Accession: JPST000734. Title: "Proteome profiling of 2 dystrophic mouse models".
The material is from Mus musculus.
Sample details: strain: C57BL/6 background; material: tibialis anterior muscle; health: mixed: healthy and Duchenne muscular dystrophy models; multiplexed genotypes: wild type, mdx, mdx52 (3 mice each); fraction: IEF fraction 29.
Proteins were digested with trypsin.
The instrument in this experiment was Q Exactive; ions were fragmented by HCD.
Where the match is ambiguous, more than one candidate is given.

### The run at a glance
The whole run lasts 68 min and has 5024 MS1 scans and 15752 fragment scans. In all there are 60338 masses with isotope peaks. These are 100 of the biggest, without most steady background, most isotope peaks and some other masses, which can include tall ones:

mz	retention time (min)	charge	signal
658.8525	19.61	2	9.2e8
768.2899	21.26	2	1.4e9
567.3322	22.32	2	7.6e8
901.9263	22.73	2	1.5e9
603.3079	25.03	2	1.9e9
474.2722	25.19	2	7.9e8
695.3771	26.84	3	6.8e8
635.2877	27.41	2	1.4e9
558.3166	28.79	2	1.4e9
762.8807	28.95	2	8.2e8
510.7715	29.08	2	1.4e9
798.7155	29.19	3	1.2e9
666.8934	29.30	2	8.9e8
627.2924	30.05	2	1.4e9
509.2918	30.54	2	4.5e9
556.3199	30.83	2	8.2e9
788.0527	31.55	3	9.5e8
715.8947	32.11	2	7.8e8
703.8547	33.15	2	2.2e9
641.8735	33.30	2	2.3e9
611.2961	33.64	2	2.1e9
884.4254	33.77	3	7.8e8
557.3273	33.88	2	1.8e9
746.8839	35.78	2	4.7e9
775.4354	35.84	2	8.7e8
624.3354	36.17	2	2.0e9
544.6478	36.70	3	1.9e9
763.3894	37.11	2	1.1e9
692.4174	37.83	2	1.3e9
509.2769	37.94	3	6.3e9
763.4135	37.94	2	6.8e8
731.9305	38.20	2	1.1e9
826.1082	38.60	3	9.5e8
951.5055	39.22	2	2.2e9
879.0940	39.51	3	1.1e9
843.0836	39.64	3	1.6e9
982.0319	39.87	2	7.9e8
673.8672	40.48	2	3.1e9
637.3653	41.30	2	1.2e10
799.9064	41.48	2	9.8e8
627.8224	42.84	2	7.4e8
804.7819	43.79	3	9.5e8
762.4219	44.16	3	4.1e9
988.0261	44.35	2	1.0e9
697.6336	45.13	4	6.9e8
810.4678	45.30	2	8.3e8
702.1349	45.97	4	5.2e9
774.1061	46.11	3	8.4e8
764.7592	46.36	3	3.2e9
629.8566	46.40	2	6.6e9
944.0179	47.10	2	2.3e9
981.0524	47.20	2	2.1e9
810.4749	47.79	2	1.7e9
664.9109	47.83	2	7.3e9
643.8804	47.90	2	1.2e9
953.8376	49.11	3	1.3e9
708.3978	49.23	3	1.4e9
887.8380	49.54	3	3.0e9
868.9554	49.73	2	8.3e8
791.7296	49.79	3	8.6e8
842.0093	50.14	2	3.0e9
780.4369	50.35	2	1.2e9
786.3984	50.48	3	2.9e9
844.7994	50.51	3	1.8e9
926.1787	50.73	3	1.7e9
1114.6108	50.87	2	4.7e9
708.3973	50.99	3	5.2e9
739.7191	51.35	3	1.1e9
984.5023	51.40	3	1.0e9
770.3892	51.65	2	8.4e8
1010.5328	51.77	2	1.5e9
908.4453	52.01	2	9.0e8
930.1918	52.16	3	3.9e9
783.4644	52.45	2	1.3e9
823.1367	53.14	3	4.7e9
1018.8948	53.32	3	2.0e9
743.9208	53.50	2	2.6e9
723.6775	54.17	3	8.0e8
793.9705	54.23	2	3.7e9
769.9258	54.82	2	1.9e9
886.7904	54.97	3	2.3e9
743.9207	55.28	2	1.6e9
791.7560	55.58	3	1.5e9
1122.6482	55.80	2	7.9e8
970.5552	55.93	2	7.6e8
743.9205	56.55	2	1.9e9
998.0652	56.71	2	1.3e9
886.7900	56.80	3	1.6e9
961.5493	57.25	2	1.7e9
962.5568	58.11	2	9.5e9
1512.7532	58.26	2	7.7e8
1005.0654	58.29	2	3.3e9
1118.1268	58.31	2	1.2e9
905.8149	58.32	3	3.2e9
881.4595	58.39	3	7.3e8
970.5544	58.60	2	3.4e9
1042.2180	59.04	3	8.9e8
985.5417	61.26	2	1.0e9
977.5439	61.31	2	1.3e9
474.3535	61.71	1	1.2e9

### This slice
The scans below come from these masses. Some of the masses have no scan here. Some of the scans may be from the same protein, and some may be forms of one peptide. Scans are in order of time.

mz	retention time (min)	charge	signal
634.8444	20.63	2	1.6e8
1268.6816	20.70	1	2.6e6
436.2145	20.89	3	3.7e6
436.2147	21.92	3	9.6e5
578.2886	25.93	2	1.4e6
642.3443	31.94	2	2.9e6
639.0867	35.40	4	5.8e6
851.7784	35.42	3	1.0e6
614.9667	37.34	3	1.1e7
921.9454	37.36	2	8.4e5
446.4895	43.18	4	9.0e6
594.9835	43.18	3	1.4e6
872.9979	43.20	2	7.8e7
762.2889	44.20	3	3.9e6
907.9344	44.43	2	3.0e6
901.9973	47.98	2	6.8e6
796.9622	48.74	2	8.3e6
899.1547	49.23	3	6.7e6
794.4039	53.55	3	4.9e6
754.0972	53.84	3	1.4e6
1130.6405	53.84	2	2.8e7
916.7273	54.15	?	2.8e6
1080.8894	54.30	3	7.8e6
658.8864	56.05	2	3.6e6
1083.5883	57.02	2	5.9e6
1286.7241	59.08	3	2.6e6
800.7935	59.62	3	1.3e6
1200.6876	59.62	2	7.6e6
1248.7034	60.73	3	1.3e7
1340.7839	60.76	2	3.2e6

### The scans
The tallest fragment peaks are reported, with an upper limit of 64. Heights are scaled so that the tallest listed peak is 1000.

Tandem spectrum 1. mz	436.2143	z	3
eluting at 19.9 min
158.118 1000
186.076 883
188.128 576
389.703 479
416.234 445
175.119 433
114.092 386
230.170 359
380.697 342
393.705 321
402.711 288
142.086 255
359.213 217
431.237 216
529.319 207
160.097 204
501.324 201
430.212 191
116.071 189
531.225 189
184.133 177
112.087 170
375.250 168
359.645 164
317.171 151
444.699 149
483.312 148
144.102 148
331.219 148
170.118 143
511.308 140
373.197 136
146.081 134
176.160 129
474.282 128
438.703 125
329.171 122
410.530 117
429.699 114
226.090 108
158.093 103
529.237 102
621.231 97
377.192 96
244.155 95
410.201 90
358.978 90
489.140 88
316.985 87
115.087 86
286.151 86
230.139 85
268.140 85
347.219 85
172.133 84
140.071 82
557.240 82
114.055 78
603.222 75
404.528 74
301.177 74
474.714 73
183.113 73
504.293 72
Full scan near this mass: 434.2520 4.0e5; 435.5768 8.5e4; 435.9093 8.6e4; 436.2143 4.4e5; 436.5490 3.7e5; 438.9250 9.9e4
Interpreted peaks:
- 175.12: y1
- 431.24: y3
- 474.71: y8^2+
- 359.21: b1
- 416.23: b2
- 529.32: b3
- 158.09: y1-17
- 286.15: y2-17
- 511.31: b3-18
- 331.22: a1
- 501.32: a3
- 430.21: prec-18^3+
- 112.09: R-17 immonium
- 230.17: tag ion
Peptide call: (+229.16)-EGIPPDQQR + a calcium ion in place of two protons (+37.947 Da) (site open)
Conf.: fairly high, 90%
From: Ubiquitin-ribosomal protein eS31 fusion protein (Rps27a, P62983) (or a close relative)

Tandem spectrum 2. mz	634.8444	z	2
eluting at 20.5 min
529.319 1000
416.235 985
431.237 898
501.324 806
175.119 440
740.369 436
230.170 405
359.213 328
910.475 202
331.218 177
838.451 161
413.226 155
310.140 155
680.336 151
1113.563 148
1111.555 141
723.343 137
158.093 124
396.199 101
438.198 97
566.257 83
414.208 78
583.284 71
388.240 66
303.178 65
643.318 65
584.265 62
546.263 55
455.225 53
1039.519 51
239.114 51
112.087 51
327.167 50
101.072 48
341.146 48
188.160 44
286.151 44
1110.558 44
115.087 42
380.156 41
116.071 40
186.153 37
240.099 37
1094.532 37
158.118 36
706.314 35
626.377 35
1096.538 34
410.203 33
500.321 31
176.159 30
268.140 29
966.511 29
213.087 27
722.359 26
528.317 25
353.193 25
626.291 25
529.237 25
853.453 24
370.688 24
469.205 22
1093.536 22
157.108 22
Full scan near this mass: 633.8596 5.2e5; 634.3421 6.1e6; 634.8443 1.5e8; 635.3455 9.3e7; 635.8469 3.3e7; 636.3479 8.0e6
Relative to scan 1, this peptide measures about 37.95 Da lighter. The peaks in common include that scan's b1, b2, b3, y1 and y3.
Interpreted peaks:
- 175.12: y1
- 303.18: y2
- 431.24: y3
- 546.26: y4
- 643.32: y5
- 740.37: y6
- 370.69: y6^2+
- 853.45: y7
- 910.48: y8
- 359.21: b1
- 416.24: b2
- 529.32: b3
- 626.38: b4
- 838.45: b6
- 966.51: b7
- 157.11: y1-18
- 158.09: y1-17
- 286.15: y2-17
- 413.23: y3-18
- 414.21: y3-17
- 529.24: y4-17
- 626.29: y5-17
- 722.36: y6-18
- 723.34: y6-17
- 331.22: a1
- 388.24: a2
- 501.32: a3
- 213.09: int(PD)
- 310.14: int(PPD)
- 341.15: int(PDQ)
- 438.20: int(PPDQ)
- 469.21: int(PDQQ)
- 566.26: int(PPDQQ)
- 101.07: Q immonium
- 112.09: R-17 immonium
- 230.17: tag ion
Peptide call: (+229.16)-EGIPPDQQR
Conf.: high, 99%
From: Ubiquitin-ribosomal protein eS31 fusion protein (Rps27a, P62983) (or a close relative)

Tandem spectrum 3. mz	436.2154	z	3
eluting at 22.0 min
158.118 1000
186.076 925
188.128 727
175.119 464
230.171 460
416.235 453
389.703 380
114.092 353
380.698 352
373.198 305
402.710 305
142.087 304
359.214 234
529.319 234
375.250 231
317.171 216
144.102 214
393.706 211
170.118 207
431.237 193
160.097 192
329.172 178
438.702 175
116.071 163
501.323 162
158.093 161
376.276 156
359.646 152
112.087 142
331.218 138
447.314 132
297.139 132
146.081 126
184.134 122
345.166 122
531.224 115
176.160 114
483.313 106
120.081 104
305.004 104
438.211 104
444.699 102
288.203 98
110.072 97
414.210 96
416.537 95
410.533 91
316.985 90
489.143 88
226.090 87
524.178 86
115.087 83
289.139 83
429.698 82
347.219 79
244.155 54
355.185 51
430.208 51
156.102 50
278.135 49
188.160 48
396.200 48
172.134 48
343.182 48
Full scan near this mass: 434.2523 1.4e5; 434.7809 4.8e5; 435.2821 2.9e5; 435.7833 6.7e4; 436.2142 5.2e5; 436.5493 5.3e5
Same precursor as scan 1, but 2 min later. Shared peaks include scan 1's b1, b2, b3, y1 and y3.
Interpreted peaks:
- 175.12: y1
- 431.24: y3
- 359.21: b1
- 416.24: b2
- 529.32: b3
- 158.09: y1-17
- 414.21: y3-17
- 331.22: a1
- 501.32: a3
- 430.21: prec-18^3+
- 112.09: R-17 immonium
- 230.17: tag ion
Peptide call: (+229.16)-EGIPPDQQR, carrying a calcium ion in place of two protons (+37.947 Da) at an undetermined site
Conf.: fairly high, 90%
From: Ubiquitin-ribosomal protein eS31 fusion protein (Rps27a, P62983) (or a close relative)

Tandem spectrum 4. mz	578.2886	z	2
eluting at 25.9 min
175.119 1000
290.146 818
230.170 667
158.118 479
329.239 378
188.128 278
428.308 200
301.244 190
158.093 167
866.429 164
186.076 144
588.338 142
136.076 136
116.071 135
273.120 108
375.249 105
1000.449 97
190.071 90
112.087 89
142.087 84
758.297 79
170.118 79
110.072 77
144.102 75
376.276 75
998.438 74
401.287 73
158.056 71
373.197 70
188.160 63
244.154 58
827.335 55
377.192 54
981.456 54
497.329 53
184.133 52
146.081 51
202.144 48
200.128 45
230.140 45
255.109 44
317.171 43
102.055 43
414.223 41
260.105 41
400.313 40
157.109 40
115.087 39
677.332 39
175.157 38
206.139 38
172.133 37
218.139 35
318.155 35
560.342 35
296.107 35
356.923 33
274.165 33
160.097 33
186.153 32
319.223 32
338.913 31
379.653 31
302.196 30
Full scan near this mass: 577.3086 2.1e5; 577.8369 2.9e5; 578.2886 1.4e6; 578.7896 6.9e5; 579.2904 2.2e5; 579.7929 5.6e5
Interpreted peaks:
- 175.12: y1
- 290.15: y2
- 827.34: y6
- 329.24: b1
- 428.31: b2
- 588.34: b3
- 866.43: b5
- 981.46: b6
- 157.11: y1-18
- 158.09: y1-17
- 273.12: y2-17
- 301.24: a1
- 400.31: a2
- 560.34: a3
- 260.11: int(VC(+57.02))
- 112.09: R-17 immonium
- 136.08: Y immonium
- 230.17: tag ion
Peptide call: (+229.16)-VVC(+57.02)YDDR
Conf.: fairly high, 95%
From: Endoribonuclease ZC3H12A (Zc3h12a, Q5D1E7) (or a close relative)

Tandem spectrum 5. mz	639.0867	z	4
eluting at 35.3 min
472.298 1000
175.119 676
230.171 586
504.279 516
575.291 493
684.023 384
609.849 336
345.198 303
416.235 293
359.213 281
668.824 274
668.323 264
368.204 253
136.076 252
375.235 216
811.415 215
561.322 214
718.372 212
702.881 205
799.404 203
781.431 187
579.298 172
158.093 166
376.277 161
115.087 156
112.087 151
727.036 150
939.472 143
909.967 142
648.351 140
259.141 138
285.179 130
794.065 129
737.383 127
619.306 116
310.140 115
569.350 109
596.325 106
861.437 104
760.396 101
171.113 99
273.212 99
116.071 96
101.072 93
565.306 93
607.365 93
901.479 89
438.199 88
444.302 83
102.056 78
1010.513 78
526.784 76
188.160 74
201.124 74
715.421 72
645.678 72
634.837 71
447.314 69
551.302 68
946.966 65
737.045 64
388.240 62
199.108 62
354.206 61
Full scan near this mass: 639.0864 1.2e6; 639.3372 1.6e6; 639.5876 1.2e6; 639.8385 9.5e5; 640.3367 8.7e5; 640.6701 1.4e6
Interpreted peaks:
- 175.12: y1
- 375.24: y3
- 504.28: y4
- 619.31: y5
- 861.44: y7
- 609.85: y8^2+
- 702.88: y10^2+
- 760.40: y11^2+
- 909.97: y14^2+
- 737.05: y17^3+
- 345.20: b1
- 416.24: b2
- 579.30: b3
- 368.20: b4^2+
- 575.29: b8^2+
- 668.32: b10^2+
- 645.68: b13^3+
- 684.02: b14^3+
- 727.04: b15^3+
- 158.09: y1-17
- 259.14: y2-17
- 718.37: b4-17
- 388.24: a2
- 551.30: a3
- 171.11: int(PT-28)
- 199.11: int(PT)
- 201.12: int(VT)
- 715.42: int(DK(+229.16)IE)
- 102.06: E immonium
- 112.09: R-17 immonium
- 136.08: Y immonium
- 230.17: tag ion
- 668.82: b10^2+ M+1
- 737.38: y17^3+ M+1
Peptide call: (+229.16)-DAYRPTTDADK(+229.16)IEDEVTR
Conf.: high, 99%
From: Microtubule-actin cross-linking factor 1, isoforms 1/2/3/4 (Macf1, Q9QXZ0)

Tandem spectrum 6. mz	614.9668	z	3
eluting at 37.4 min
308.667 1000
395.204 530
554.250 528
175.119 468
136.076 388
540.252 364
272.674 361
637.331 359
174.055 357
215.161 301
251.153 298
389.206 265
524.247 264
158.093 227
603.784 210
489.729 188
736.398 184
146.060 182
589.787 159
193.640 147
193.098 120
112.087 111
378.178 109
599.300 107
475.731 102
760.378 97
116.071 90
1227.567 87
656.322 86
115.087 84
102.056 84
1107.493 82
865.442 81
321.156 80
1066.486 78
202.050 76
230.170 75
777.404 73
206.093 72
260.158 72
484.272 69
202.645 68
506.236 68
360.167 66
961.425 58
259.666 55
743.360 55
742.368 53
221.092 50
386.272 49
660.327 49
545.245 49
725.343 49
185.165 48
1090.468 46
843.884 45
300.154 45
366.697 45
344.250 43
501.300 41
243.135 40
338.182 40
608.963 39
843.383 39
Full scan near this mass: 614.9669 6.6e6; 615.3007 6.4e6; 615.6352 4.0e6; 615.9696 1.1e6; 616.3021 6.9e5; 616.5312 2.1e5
Interpreted peaks:
- 175.12: y1
- 338.18: y2
- 395.20: y3
- 524.25: y4
- 637.33: y5
- 736.40: y6
- 865.44: y7
- 1227.57: y10
- 386.27: b1
- 193.64: b1^2+
- 501.30: b2
- 251.15: b2^2+
- 308.67: b3^2+
- 760.38: b5
- 489.73: b6^2+
- 1107.49: b7
- 554.25: b7^2+
- 603.78: b8^2+
- 660.33: b9^2+
- 158.09: y1-17
- 321.16: y2-17
- 378.18: y3-17
- 506.24: y4-18
- 1066.49: y8-17
- 484.27: b2-17
- 599.30: b3-17
- 300.15: b3-17^2+
- 656.32: b4-17
- 742.37: b5-18
- 743.36: b5-17
- 961.43: b6-17
- 1090.47: b7-17
- 545.25: b7-18^2+
- 608.96: prec-18^3+
- 193.10: int(GY-28)
- 221.09: int(GY)
- 243.14: int(IE)
- 102.06: E immonium
- 112.09: R-17 immonium
- 136.08: Y immonium
- 230.17: tag ion
Peptide call: (+229.16)-RDDGSW(+31.99)EVIEGYR
Conf.: fairly high, 90%
From: Glutamate dehydrogenase 1, mitochondrial (Glud1, P26443)

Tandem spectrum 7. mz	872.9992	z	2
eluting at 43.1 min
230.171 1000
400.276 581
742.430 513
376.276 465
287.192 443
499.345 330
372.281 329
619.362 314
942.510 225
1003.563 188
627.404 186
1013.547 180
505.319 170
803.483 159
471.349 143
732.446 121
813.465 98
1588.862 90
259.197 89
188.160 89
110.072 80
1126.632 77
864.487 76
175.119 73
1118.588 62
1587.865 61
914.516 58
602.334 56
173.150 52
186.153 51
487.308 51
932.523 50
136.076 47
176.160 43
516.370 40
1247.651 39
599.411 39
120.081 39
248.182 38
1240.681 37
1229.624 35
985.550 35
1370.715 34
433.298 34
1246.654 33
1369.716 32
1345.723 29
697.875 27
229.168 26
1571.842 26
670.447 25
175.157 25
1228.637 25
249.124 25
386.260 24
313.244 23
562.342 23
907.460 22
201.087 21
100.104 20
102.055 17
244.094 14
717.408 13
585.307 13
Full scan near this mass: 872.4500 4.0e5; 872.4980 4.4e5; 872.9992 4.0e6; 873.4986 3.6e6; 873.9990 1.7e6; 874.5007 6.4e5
Interpreted peaks:
- 376.28: y1
- 505.32: y2
- 619.36: y3
- 732.45: y4
- 803.48: y5
- 932.52: y6
- 1003.56: y7
- 1118.59: y8
- 1246.65: y9
- 1345.72: y10
- 287.19: b1
- 400.28: b2
- 499.35: b3
- 627.40: b4
- 742.43: b5
- 813.47: b6
- 942.51: b7
- 1013.55: b8
- 1126.63: b9
- 1240.68: b10
- 1369.72: b11
- 487.31: y2-18
- 602.33: y3-17
- 914.52: y6-18
- 985.55: y7-18
- 1228.64: y9-18
- 1229.62: y9-17
- 259.20: a1
- 372.28: a2
- 471.35: a3
- 599.41: a4
- 864.49: prec-17^2+
- 201.09: int(AE)
- 244.09: int(QD)
- 102.06: E immonium
- 230.17: tag ion
- 1247.65: y9 M+1
- 1370.72: b11 M+1
Peptide call: (+229.16)-GLVQDAEAINEK(+229.16)
Conf.: high, 99%
From: Laminin subunit alpha-2 (Lama2, Q60675)

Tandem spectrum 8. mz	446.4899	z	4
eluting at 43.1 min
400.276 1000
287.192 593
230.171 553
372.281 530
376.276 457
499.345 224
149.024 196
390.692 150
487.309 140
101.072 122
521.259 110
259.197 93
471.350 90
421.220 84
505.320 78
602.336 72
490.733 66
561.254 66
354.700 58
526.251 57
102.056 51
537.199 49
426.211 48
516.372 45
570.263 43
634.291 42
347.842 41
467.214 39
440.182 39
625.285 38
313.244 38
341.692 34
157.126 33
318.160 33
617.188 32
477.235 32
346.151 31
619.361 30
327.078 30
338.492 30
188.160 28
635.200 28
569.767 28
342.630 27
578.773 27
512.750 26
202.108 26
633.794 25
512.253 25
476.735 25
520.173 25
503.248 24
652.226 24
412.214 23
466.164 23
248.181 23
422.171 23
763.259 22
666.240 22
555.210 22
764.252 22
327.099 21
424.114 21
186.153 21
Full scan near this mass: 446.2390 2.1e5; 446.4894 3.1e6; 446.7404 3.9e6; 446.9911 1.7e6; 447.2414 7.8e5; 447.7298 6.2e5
Relative to scan 7, the neutral mass is about 37.95 Da heavier. The peaks in common include scan 7's b1, b2, b3, y1, y2 and y3.
Interpreted peaks:
- 376.28: y1
- 505.32: y2
- 619.36: y3
- 521.26: y7^2+
- 578.77: y8^2+
- 287.19: b1
- 400.28: b2
- 499.35: b3
- 487.31: y2-18
- 602.34: y3-17
- 476.74: y6-18^2+
- 512.25: y7-18^2+
- 512.75: y7-17^2+
- 569.77: y8-18^2+
- 570.26: y8-17^2+
- 633.79: y9-18^2+
- 634.29: y9-17^2+
- 259.20: a1
- 372.28: a2
- 471.35: a3
- 466.16: int(E(+37.95)AIN)
- 101.07: Q immonium
- 102.06: E immonium
- 230.17: tag ion
Peptide call: (+229.16)-GLVQDAEAINEK(+229.16) + a calcium ion in place of two protons (+37.947 Da) (site open)
Conf.: fairly high, 90%
From: Laminin subunit alpha-2 (Lama2, Q60675)

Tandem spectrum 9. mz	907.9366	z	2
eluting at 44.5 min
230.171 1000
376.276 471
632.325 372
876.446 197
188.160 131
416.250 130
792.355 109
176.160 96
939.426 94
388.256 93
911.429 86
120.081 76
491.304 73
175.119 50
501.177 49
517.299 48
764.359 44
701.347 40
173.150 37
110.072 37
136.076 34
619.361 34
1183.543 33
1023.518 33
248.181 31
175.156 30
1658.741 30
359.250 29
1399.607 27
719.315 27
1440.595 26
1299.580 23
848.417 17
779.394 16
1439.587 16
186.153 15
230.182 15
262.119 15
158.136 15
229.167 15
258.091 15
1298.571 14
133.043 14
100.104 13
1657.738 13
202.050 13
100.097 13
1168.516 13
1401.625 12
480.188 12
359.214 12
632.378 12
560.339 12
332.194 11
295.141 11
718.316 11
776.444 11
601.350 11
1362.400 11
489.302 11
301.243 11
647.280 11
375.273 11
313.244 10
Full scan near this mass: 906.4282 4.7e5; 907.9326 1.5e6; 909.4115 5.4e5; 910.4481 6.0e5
Interpreted peaks:
- 376.28: y1
- 491.30: y2
- 619.36: y3
- 779.39: y4
- 876.45: y5
- 1023.52: y6
- 1183.54: y7
- 1298.57: y8
- 1399.61: y9
- 416.25: b1
- 517.30: b2
- 632.33: b3
- 792.36: b4
- 939.43: b5
- 1439.59: b9
- 359.25: y1-17
- 601.35: y3-18
- 388.26: a1
- 489.30: a2
- 764.36: a4
- 911.43: a5
- 258.09: int(PC(+57.02))
- 501.18: int(PC(+57.02)QD)
- 120.08: F immonium
- 133.04: C(cam) immonium
- 230.17: tag ion
- 1440.60: b9 M+1
Peptide call: (+229.16)-WTDC(+57.02)FPC(+57.02)QDK(+229.16)
Conf.: high, 99%
From: Complement component C8 alpha chain (C8a, Q8K182)

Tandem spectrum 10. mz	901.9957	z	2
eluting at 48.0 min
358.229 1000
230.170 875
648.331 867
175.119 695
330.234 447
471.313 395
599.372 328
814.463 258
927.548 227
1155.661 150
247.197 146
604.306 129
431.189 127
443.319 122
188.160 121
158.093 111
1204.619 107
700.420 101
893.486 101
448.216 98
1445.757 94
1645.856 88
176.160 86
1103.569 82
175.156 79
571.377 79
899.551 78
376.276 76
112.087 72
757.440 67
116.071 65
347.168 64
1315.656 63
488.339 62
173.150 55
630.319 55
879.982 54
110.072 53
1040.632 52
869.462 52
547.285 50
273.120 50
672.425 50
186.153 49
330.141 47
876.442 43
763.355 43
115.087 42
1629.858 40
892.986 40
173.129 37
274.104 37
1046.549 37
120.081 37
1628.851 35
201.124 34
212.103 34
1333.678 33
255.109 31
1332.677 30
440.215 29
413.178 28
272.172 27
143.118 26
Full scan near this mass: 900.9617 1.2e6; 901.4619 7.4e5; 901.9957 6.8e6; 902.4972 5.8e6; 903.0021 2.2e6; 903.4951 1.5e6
Interpreted peaks:
- 175.12: y1
- 347.17: y3
- 448.22: y4
- 547.29: y5
- 648.33: y6
- 763.36: y7
- 876.44: y8
- 1046.55: y10
- 1103.57: y11
- 1204.62: y12
- 1332.68: y13
- 1445.76: y14
- 358.23: b1
- 471.31: b2
- 599.37: b3
- 700.42: b4
- 757.44: b5
- 814.46: b6
- 927.55: b7
- 1040.63: b8
- 1155.66: b9
- 158.09: y1-17
- 273.12: y2-17
- 330.14: y3-17
- 431.19: y4-17
- 630.32: y6-18
- 1315.66: y13-17
- 330.23: a1
- 443.32: a2
- 571.38: a3
- 672.43: a4
- 899.55: a7
- 892.99: prec-18^2+
- 893.49: prec-17^2+
- 173.13: int(TV-28)
- 201.12: int(TV)
- 274.10: int(TGD)
- 112.09: R-17 immonium
- 230.17: tag ion
- 1333.68: y13 M+1
Peptide call: (+229.16)-QLQTGGIIDTVTGDR
Conf.: high, 99%
From: Microtubule-actin cross-linking factor 1, isoforms 1/2/3/4 (Macf1, Q9QXZ0)

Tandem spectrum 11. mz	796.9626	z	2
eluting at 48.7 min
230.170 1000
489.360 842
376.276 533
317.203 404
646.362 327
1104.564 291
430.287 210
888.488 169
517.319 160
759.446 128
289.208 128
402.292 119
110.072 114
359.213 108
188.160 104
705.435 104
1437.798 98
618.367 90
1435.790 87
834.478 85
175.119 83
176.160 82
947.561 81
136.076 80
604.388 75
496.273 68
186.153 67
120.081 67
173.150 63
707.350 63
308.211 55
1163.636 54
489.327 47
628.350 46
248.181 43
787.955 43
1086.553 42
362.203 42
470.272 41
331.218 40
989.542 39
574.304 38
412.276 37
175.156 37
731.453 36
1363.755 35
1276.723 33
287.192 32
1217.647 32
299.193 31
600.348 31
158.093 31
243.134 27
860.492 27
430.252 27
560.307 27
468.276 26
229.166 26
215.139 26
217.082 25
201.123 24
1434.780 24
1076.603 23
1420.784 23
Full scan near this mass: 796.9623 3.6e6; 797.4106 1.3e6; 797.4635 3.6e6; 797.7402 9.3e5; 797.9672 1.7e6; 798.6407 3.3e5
Interpreted peaks:
- 376.28: y1
- 489.36: y2
- 604.39: y3
- 705.44: y4
- 834.48: y5
- 947.56: y6
- 1076.60: y7
- 1163.64: y8
- 1276.72: y9
- 317.20: b1
- 430.29: b2
- 517.32: b3
- 646.36: b4
- 759.45: b5
- 888.49: b6
- 989.54: b7
- 1104.56: b8
- 1217.65: b9
- 412.28: b2-18
- 628.35: b4-18
- 1086.55: b8-18
- 289.21: a1
- 402.29: a2
- 489.33: a3
- 618.37: a4
- 731.45: a5
- 860.49: a6
- 787.96: prec-18^2+
- 201.12: int(LS)
- 215.14: int(EL-28)
- 217.08: int(SE)
- 243.13: int(EL)
- 230.17: tag ion
Peptide call: (+229.16)-SLSELETDIK(+229.16)
Conf.: high, 99%
From: Magnesium transporter MRS2 homolog, mitochondrial (Mrs2, Q5NCE8)

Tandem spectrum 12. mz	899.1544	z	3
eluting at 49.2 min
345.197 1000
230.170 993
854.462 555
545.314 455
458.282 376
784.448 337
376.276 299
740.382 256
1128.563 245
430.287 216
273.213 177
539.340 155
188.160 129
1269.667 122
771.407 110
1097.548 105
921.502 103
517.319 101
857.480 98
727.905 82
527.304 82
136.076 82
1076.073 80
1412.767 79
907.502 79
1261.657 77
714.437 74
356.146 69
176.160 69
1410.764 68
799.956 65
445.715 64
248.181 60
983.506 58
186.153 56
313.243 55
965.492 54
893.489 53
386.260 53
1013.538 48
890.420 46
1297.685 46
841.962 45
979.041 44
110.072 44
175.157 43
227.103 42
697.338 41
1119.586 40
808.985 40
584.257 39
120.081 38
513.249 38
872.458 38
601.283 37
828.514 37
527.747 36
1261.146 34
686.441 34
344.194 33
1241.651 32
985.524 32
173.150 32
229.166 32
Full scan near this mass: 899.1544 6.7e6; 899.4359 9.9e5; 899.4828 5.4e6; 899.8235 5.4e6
Interpreted peaks:
- 376.28: y1
- 539.34: y2
- 854.46: y4
- 983.51: y5
- 1097.55: y6
- 727.91: y7^2+
- 784.45: y8^2+
- 841.96: y9^2+
- 1076.07: y13^2+
- 1119.59: y14^2+
- 345.20: b1
- 458.28: b2
- 545.31: b3
- 771.41: b5
- 1013.54: b7
- 1128.56: b8
- 1241.65: b9
- 799.96: b10^2+
- 921.50: b12^2+
- 740.38: y3-17
- 965.49: y5-18
- 527.30: b3-18
- 430.29: a2
- 517.32: a3
- 227.10: int(PE)
- 356.15: int(PEE)
- 584.26: int(PEEID)
- 697.34: int(PEEIDL)
- 714.44: int(LK(+229.16)NE)
- 136.08: Y immonium
- 230.17: tag ion
Peptide call: (+229.16)-DISPEEIDLK(+229.16)NEPW(+31.99)YK(+229.16)
Conf.: fairly high, 90%
From: Sorbin and SH3 domain-containing protein 1 (Sorbs1, Q62417)

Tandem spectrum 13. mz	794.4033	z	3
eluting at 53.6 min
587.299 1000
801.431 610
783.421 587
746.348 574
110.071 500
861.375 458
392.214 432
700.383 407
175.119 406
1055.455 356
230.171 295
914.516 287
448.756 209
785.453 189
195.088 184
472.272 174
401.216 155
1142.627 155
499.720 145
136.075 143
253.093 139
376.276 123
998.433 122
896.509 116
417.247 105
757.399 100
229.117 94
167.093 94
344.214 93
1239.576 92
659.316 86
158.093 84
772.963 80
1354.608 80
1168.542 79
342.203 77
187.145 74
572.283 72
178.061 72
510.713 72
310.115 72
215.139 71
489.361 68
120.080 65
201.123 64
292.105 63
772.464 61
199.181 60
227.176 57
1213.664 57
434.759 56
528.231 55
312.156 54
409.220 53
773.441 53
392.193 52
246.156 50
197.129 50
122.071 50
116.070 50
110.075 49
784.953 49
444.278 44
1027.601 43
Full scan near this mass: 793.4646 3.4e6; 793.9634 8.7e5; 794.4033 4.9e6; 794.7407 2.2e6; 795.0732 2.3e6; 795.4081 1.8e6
Interpreted peaks:
- 175.12: y1
- 246.16: y2
- 409.22: y3
- 572.28: y4
- 659.32: y5
- 746.35: y6
- 861.38: y7
- 998.43: y8
- 499.72: y8^2+
- 1055.46: y9
- 528.23: y9^2+
- 1168.54: y10
- 1239.58: y11
- 1354.61: y12
- 344.21: b1
- 472.27: b3
- 587.30: b4
- 700.38: b5
- 801.43: b6
- 914.52: b7
- 1027.60: b8
- 1142.63: b9
- 1213.66: b10
- 158.09: y1-17
- 392.19: y3-17
- 783.42: b6-18
- 896.51: b7-18
- 444.28: a3
- 773.44: a6
- 167.09: int(GH-28)
- 187.15: int(LT-28)
- 195.09: int(GH)
- 197.13: int(LT-18)
- 199.18: int(LL-28)
- 201.12: int(DL-28)
- 215.14: int(LT)
- 227.18: int(LL)
- 229.12: int(DL)
- 253.09: int(HD)
- 310.12: int(GHD)
- 342.20: int(LLD)
- 110.07: H immonium
- 136.08: Y immonium
- 230.17: tag ion
Peptide call: (+229.16)-NGADLTLLDALGHDSSYYAR
Conf.: high, 99%
From: Uveal autoantigen with coiled-coil domains and ankyrin repeats (Uaca, Q8CGB3)

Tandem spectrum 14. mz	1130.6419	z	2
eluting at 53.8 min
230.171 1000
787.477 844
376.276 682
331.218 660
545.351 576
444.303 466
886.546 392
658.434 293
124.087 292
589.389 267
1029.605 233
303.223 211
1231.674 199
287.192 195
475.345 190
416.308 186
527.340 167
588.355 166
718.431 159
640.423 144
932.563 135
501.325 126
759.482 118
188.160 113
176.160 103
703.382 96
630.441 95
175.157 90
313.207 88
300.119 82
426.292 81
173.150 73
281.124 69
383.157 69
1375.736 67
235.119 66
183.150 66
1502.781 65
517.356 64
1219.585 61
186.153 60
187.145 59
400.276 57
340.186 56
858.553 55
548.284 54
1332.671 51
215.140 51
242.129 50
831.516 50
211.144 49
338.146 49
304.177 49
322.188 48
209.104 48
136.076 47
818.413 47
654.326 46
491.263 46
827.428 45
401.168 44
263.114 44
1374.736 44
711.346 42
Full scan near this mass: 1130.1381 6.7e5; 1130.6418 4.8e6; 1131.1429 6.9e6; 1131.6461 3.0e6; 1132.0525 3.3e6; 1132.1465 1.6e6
Interpreted peaks:
- 376.28: y1
- 475.35: y2
- 589.39: y3
- 718.43: y4
- 831.52: y5
- 932.56: y6
- 1231.67: y9
- 1374.74: y10
- 331.22: b1
- 444.30: b2
- 545.35: b3
- 658.43: b4
- 787.48: b5
- 886.55: b6
- 1029.61: b7
- 426.29: b2-18
- 527.34: b3-18
- 640.42: b4-18
- 303.22: a1
- 416.31: a2
- 517.36: a3
- 630.44: a4
- 759.48: a5
- 858.55: a6
- 187.15: int(IT-28)
- 215.14: int(IT)
- 300.12: int(PSD)
- 340.19: int(VE(+14.02)P)
- 401.17: int(PSDT)
- 230.17: tag ion
- 1375.74: y10 M+1
Peptide call: (+229.16)-TITLEVE(+14.02)PSDTIENVK(+229.16)
Conf.: fairly high, 90%
From: Ubiquitin-ribosomal protein eS31 fusion protein (Rps27a, P62983) (or a close relative)

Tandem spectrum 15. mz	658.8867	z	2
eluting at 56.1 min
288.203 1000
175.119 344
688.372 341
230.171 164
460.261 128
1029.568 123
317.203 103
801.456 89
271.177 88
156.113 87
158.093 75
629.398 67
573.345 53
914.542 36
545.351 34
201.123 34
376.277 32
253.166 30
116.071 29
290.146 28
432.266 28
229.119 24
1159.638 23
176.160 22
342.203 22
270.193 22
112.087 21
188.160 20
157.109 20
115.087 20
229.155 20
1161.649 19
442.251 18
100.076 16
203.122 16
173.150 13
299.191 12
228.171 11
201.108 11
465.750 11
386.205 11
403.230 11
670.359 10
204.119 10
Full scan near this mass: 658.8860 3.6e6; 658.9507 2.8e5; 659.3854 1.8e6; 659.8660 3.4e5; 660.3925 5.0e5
Interpreted peaks:
- 175.12: y1
- 288.20: y2
- 403.23: y3
- 629.40: y5
- 317.20: b1
- 460.26: b2
- 573.35: b3
- 688.37: b4
- 801.46: b5
- 914.54: b6
- 1029.57: b7
- 157.11: y1-18
- 158.09: y1-17
- 270.19: y2-18
- 271.18: y2-17
- 386.21: y3-17
- 442.25: b2-18
- 670.36: b4-18
- 432.27: a2
- 545.35: a3
- 201.12: int(LD-28)
- 229.12: int(LD)
- 342.20: int(LDL)
- 112.09: R-17 immonium
- 230.17: tag ion
Peptide call: (+229.16)-SE(+14.02)LDLLDIR
Conf.: fairly high, 85%
Next best: (+229.16)-SE(+14.02)IDLLDIR (very low, 5%)
These differ only by I and L, which have the same mass.
From: Annexin A11 (Anxa11, P97384) (or a close relative)

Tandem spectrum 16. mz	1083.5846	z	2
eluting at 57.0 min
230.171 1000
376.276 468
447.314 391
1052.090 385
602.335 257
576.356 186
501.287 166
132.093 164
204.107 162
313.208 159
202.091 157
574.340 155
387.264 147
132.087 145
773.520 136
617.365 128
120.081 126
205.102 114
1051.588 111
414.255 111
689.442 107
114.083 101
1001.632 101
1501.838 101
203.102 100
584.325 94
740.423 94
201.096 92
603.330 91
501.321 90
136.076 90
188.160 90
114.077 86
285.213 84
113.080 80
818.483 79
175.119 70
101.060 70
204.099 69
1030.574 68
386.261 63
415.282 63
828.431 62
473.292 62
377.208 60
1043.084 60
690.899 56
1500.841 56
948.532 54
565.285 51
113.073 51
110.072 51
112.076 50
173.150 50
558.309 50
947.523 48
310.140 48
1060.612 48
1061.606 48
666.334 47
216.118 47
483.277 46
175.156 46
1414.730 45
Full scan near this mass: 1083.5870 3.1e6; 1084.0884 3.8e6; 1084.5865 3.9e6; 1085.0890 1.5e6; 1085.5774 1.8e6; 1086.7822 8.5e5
Interpreted peaks:
- 376.28: y1
- 447.31: y2
- 576.36: y3
- 689.44: y4
- 818.48: y5
- 947.52: y6
- 1060.61: y7
- 1500.84: y11
- 377.21: b1
- 565.29: b3
- 666.33: b4
- 414.26: b2-64
- 501.29: b3-64
- 602.34: b4-64
- 828.43: b6-64
- 1051.59: prec-64^2+
- 230.17: tag ion
- 948.53: y6 M+1
- 1501.84: y11 M+1
Peptide call: (+229.16)-M(+15.99)TSTPETLLEEIEAK(+229.16)
Conf.: high, 99%
From: UPF3 regulator of nonsense transcripts homolog B (yeast) (Upf3b, Q3ULL6)

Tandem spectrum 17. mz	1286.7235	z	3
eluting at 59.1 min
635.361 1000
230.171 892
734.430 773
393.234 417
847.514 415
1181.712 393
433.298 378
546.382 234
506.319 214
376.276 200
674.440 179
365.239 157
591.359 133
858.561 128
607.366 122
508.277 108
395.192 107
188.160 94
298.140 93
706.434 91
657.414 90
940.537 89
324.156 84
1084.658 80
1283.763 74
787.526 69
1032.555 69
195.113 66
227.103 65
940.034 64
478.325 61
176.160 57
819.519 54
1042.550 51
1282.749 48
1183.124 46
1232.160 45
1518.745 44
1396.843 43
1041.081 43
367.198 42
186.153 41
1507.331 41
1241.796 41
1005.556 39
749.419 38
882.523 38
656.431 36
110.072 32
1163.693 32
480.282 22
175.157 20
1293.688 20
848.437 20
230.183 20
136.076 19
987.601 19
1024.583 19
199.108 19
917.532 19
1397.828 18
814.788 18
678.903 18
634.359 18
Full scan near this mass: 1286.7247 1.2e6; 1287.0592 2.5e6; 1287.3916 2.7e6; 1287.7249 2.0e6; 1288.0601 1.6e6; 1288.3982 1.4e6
Interpreted peaks:
- 376.28: y1
- 433.30: y2
- 546.38: y3
- 674.44: y4
- 787.53: y5
- 858.56: y6
- 987.60: y7
- 1084.66: y8
- 1181.71: y9
- 591.36: y9^2+
- 1282.75: y10
- 393.23: b1
- 506.32: b2
- 635.36: b3
- 734.43: b4
- 847.51: b5
- 1293.69: b9
- 882.52: b11^2+
- 940.03: b12^2+
- 1232.16: b18^2+
- 656.43: y4-18
- 657.41: y4-17
- 1163.69: y9-18
- 365.24: a1
- 478.33: a2
- 607.37: a3
- 706.43: a4
- 819.52: a5
- 195.11: int(PP)
- 199.11: int(TP)
- 227.10: int(PE)
- 298.14: int(PEA)
- 324.16: int(PPE)
- 395.19: int(PPEA)
- 508.28: int(PPEAI)
- 917.53: int(PFSDIK(+229.16))
- 136.08: Y immonium
- 230.17: tag ion
- 940.54: b12^2+ M+1
- 1283.76: y10 M+1
Peptide call: (+229.16)-YLEVIPFSDIK(+229.16)DEAGNNVLTPPEAIQLGK(+229.16)
Conf.: high, 99%
From: Microtubule-actin cross-linking factor 1, isoforms 1/2/3/4 (Macf1, Q9QXZ0)

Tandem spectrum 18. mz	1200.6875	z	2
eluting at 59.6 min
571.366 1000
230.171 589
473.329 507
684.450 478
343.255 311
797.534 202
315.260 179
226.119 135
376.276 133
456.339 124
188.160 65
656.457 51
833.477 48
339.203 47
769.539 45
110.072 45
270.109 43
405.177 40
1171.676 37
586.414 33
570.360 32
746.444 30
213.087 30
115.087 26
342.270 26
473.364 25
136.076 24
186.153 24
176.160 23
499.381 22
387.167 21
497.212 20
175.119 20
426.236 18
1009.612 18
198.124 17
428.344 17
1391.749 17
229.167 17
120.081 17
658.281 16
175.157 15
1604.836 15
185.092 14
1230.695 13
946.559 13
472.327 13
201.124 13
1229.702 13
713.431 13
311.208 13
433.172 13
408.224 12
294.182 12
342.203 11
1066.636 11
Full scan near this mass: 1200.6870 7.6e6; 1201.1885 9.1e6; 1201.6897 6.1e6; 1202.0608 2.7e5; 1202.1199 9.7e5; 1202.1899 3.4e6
Interpreted peaks:
- 376.28: y1
- 473.33: y2
- 586.41: y3
- 746.44: y4
- 833.48: y5
- 946.56: y6
- 1171.68: y8
- 1391.75: y10
- 343.26: b1
- 456.34: b2
- 571.37: b3
- 684.45: b4
- 797.53: b5
- 1009.61: b7
- 1066.64: b8
- 1229.70: b9
- 315.26: a1
- 428.34: a2
- 656.46: a4
- 769.54: a5
- 185.09: int(PD-28)
- 198.12: int(PQ-28)
- 201.12: int(IS)
- 213.09: int(PD)
- 226.12: int(PQ)
- 270.11: int(PDG)
- 339.20: int(PQI)
- 342.20: int(IDL)
- 426.24: int(PQIS)
- 433.17: int(PDGY)
- 658.28: int(PDGYPQ)
- 136.08: Y immonium
- 230.17: tag ion
- 1230.70: b9 M+1
Peptide call: (+229.16)-IIDLIPDGYPQISC(+57.02)LPK(+229.16)
Conf.: high, 99%
From: Sodium/potassium-transporting ATPase subunit beta-3 (Atp1b3, P97370)

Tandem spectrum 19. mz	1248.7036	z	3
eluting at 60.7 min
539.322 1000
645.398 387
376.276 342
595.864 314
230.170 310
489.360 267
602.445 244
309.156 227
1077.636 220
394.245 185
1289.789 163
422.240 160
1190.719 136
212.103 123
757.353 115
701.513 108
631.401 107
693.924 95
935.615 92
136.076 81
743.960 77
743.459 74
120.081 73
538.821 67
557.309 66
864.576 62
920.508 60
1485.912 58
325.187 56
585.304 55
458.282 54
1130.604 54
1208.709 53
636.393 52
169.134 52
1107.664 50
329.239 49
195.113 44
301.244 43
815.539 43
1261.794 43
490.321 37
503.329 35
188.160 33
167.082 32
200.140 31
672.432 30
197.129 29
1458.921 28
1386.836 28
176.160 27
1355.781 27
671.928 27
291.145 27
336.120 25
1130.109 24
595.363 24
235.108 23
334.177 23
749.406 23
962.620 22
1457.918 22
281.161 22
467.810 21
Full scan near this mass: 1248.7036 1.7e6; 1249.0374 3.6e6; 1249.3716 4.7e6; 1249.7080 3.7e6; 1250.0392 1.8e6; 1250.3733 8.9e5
Interpreted peaks:
- 376.28: y1
- 489.36: y2
- 602.45: y3
- 701.51: y4
- 864.58: y5
- 935.62: y6
- 1107.66: y8
- 1208.71: y9
- 1355.78: y10
- 1130.11: y18^2+
- 329.24: b1
- 458.28: b2
- 815.54: b3
- 1077.64: b5
- 539.32: b5^2+
- 1190.72: b6
- 595.86: b6^2+
- 1289.79: b7
- 645.40: b7^2+
- 1386.84: b8
- 693.92: b8^2+
- 1485.91: b9
- 743.46: b9^2+
- 636.39: b7-18^2+
- 301.24: a1
- 1261.79: a7
- 1457.92: a9
- 169.13: int(VP-28)
- 195.11: int(PP)
- 197.13: int(VP)
- 212.10: int(PN)
- 235.11: int(AY)
- 309.16: int(PPN)
- 325.19: int(PNL)
- 334.18: int(LYG)
- 336.12: int(YGD)
- 422.24: int(PPNL)
- 585.30: int(PPNLY)
- 749.41: int(EK(+229.16)FD)
- 120.08: F immonium
- 136.08: Y immonium
- 230.17: tag ion
- 743.96: b9^2+ M+1
- 1130.60: y18^2+ M+1
- 1458.92: a9 M+1
Peptide call: (+229.16)-VEK(+229.16)FDLVPVPPNLYGDFFTGDAYVILK(+229.16)
Conf.: high, 99%
From: Gelsolin (Gsn, P13020)

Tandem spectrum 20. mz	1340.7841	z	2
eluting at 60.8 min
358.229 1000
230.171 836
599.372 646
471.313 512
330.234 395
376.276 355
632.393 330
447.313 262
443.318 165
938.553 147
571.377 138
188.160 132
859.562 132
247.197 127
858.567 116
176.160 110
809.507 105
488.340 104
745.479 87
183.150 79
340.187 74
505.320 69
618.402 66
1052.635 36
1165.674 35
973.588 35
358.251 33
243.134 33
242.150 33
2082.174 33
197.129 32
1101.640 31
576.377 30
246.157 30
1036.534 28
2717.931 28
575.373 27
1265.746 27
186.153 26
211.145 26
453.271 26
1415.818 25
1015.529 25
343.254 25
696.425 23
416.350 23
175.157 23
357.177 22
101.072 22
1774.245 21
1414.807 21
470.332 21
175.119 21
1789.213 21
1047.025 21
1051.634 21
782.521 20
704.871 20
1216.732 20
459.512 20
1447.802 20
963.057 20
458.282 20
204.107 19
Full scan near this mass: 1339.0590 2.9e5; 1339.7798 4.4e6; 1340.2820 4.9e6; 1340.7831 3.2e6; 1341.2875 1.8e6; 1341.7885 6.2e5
Interpreted peaks:
- 376.28: y1
- 447.31: y2
- 575.37: y3
- 632.39: y4
- 745.48: y5
- 858.57: y6
- 973.59: y7
- 1101.64: y8
- 1414.81: y11
- 358.23: b1
- 471.31: b2
- 599.37: b3
- 696.43: b4
- 809.51: b5
- 938.55: b6
- 1051.63: b7
- 1165.67: b8
- 1447.80: b11-17
- 330.23: a1
- 443.32: a2
- 571.38: a3
- 183.15: int(PL-28)
- 211.15: int(PL)
- 242.15: int(IQ)
- 243.13: int(LE)
- 340.19: int(PLE)
- 357.18: int(ELN)
- 453.27: int(PLEL)
- 101.07: Q immonium
- 230.17: tag ion
- 576.38: y3 M+1
- 1052.64: b7 M+1
- 1415.82: y11 M+1
Peptide call: (+229.16)-QIQPLELNVAELQDLLGQAK(+229.16) as its M+2 isotope
Conf.: high, 99%
From: Microtubule-actin cross-linking factor 1, isoforms 1/2/3/4 (Macf1, Q9QXZ0)

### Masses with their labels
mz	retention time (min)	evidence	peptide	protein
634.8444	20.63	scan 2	(+229.16)-EGIPPDQQR	Rps27a (or a close relative)
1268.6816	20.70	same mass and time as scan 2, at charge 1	(+229.16)-EGIPPDQQR	Rps27a (or a close relative)
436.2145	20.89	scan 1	(+229.16)-EGIPPDQQR + a calcium ion in place of two protons (+37.947 Da) (site open)	Rps27a (or a close relative)
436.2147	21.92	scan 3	(+229.16)-EGIPPDQQR and a calcium ion in place of two protons (+37.947 Da), position not fixed by the fragments	Rps27a (or a close relative)
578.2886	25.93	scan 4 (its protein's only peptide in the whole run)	(+229.16)-VVC(+57.02)YDDR	Zc3h12a (or a close relative) (rests on one peptide)
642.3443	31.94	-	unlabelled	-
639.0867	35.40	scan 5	(+229.16)-DAYRPTTDADK(+229.16)IEDEVTR	Macf1
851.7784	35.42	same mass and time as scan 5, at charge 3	(+229.16)-DAYRPTTDADK(+229.16)IEDEVTR	Macf1
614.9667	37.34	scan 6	(+229.16)-RDDGSW(+31.99)EVIEGYR	Glud1
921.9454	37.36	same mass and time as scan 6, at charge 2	(+229.16)-RDDGSW(+31.99)EVIEGYR	Glud1
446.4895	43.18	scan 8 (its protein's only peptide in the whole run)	(+229.16)-GLVQDAEAINEK(+229.16) plus a calcium ion in place of two protons (+37.947 Da), site not determined	Lama2 (rests on one peptide)
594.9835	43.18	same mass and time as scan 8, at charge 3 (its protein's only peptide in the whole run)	(+229.16)-GLVQDAEAINEK(+229.16) + a calcium ion in place of two protons (+37.947 Da) (site open)	Lama2 (rests on one peptide)
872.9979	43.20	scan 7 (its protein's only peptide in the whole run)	(+229.16)-GLVQDAEAINEK(+229.16)	Lama2 (rests on one peptide)
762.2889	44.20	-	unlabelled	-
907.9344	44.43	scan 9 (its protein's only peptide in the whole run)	(+229.16)-WTDC(+57.02)FPC(+57.02)QDK(+229.16)	C8a (rests on one peptide)
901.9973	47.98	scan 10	(+229.16)-QLQTGGIIDTVTGDR	Macf1
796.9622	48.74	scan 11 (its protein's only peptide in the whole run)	(+229.16)-SLSELETDIK(+229.16)	Mrs2 (rests on one peptide)
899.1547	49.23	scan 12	(+229.16)-DISPEEIDLK(+229.16)NEPW(+31.99)YK(+229.16)	Sorbs1
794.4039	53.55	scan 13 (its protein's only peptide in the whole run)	(+229.16)-NGADLTLLDALGHDSSYYAR	Uaca (rests on one peptide)
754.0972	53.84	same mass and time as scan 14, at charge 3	(+229.16)-TITLEVE(+14.02)PSDTIENVK(+229.16)	Rps27a (or a close relative)
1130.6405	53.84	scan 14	(+229.16)-TITLEVE(+14.02)PSDTIENVK(+229.16)	Rps27a (or a close relative)
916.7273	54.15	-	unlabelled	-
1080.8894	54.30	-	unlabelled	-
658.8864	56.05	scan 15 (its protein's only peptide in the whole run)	(+229.16)-SE(+14.02)LDLLDIR	Anxa11 (or a close relative) (rests on one peptide)
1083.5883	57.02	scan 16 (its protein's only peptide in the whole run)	(+229.16)-M(+15.99)TSTPETLLEEIEAK(+229.16)	Upf3b (rests on one peptide)
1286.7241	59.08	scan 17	(+229.16)-YLEVIPFSDIK(+229.16)DEAGNNVLTPPEAIQLGK(+229.16)	Macf1
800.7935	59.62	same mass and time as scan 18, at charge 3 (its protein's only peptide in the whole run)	(+229.16)-IIDLIPDGYPQISC(+57.02)LPK(+229.16)	Atp1b3 (rests on one peptide)
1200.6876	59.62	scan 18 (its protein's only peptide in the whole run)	(+229.16)-IIDLIPDGYPQISC(+57.02)LPK(+229.16)	Atp1b3 (rests on one peptide)
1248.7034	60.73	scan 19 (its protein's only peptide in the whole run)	(+229.16)-VEK(+229.16)FDLVPVPPNLYGDFFTGDAYVILK(+229.16)	Gsn (rests on one peptide)
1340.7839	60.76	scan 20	(+229.16)-QIQPLELNVAELQDLLGQAK(+229.16) as its M+2 isotope	Macf1

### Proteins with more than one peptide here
- Scans 1, 2, 3 and 14: 2 peptides of Ubiquitin-ribosomal protein eS31 fusion protein (Rps27a, P62983). These scans cover residues 12-27 and 34-42 of its 156 residues. Each could also come from a close relative.
- Scans 5, 10, 17 and 20: 4 peptides of Microtubule-actin cross-linking factor 1, isoforms 1/2/3/4 (Macf1, Q9QXZ0). These scans cover residues 1812-1826, 2636-2664, 3351-3370 and 7071-7088 of its 7354 residues.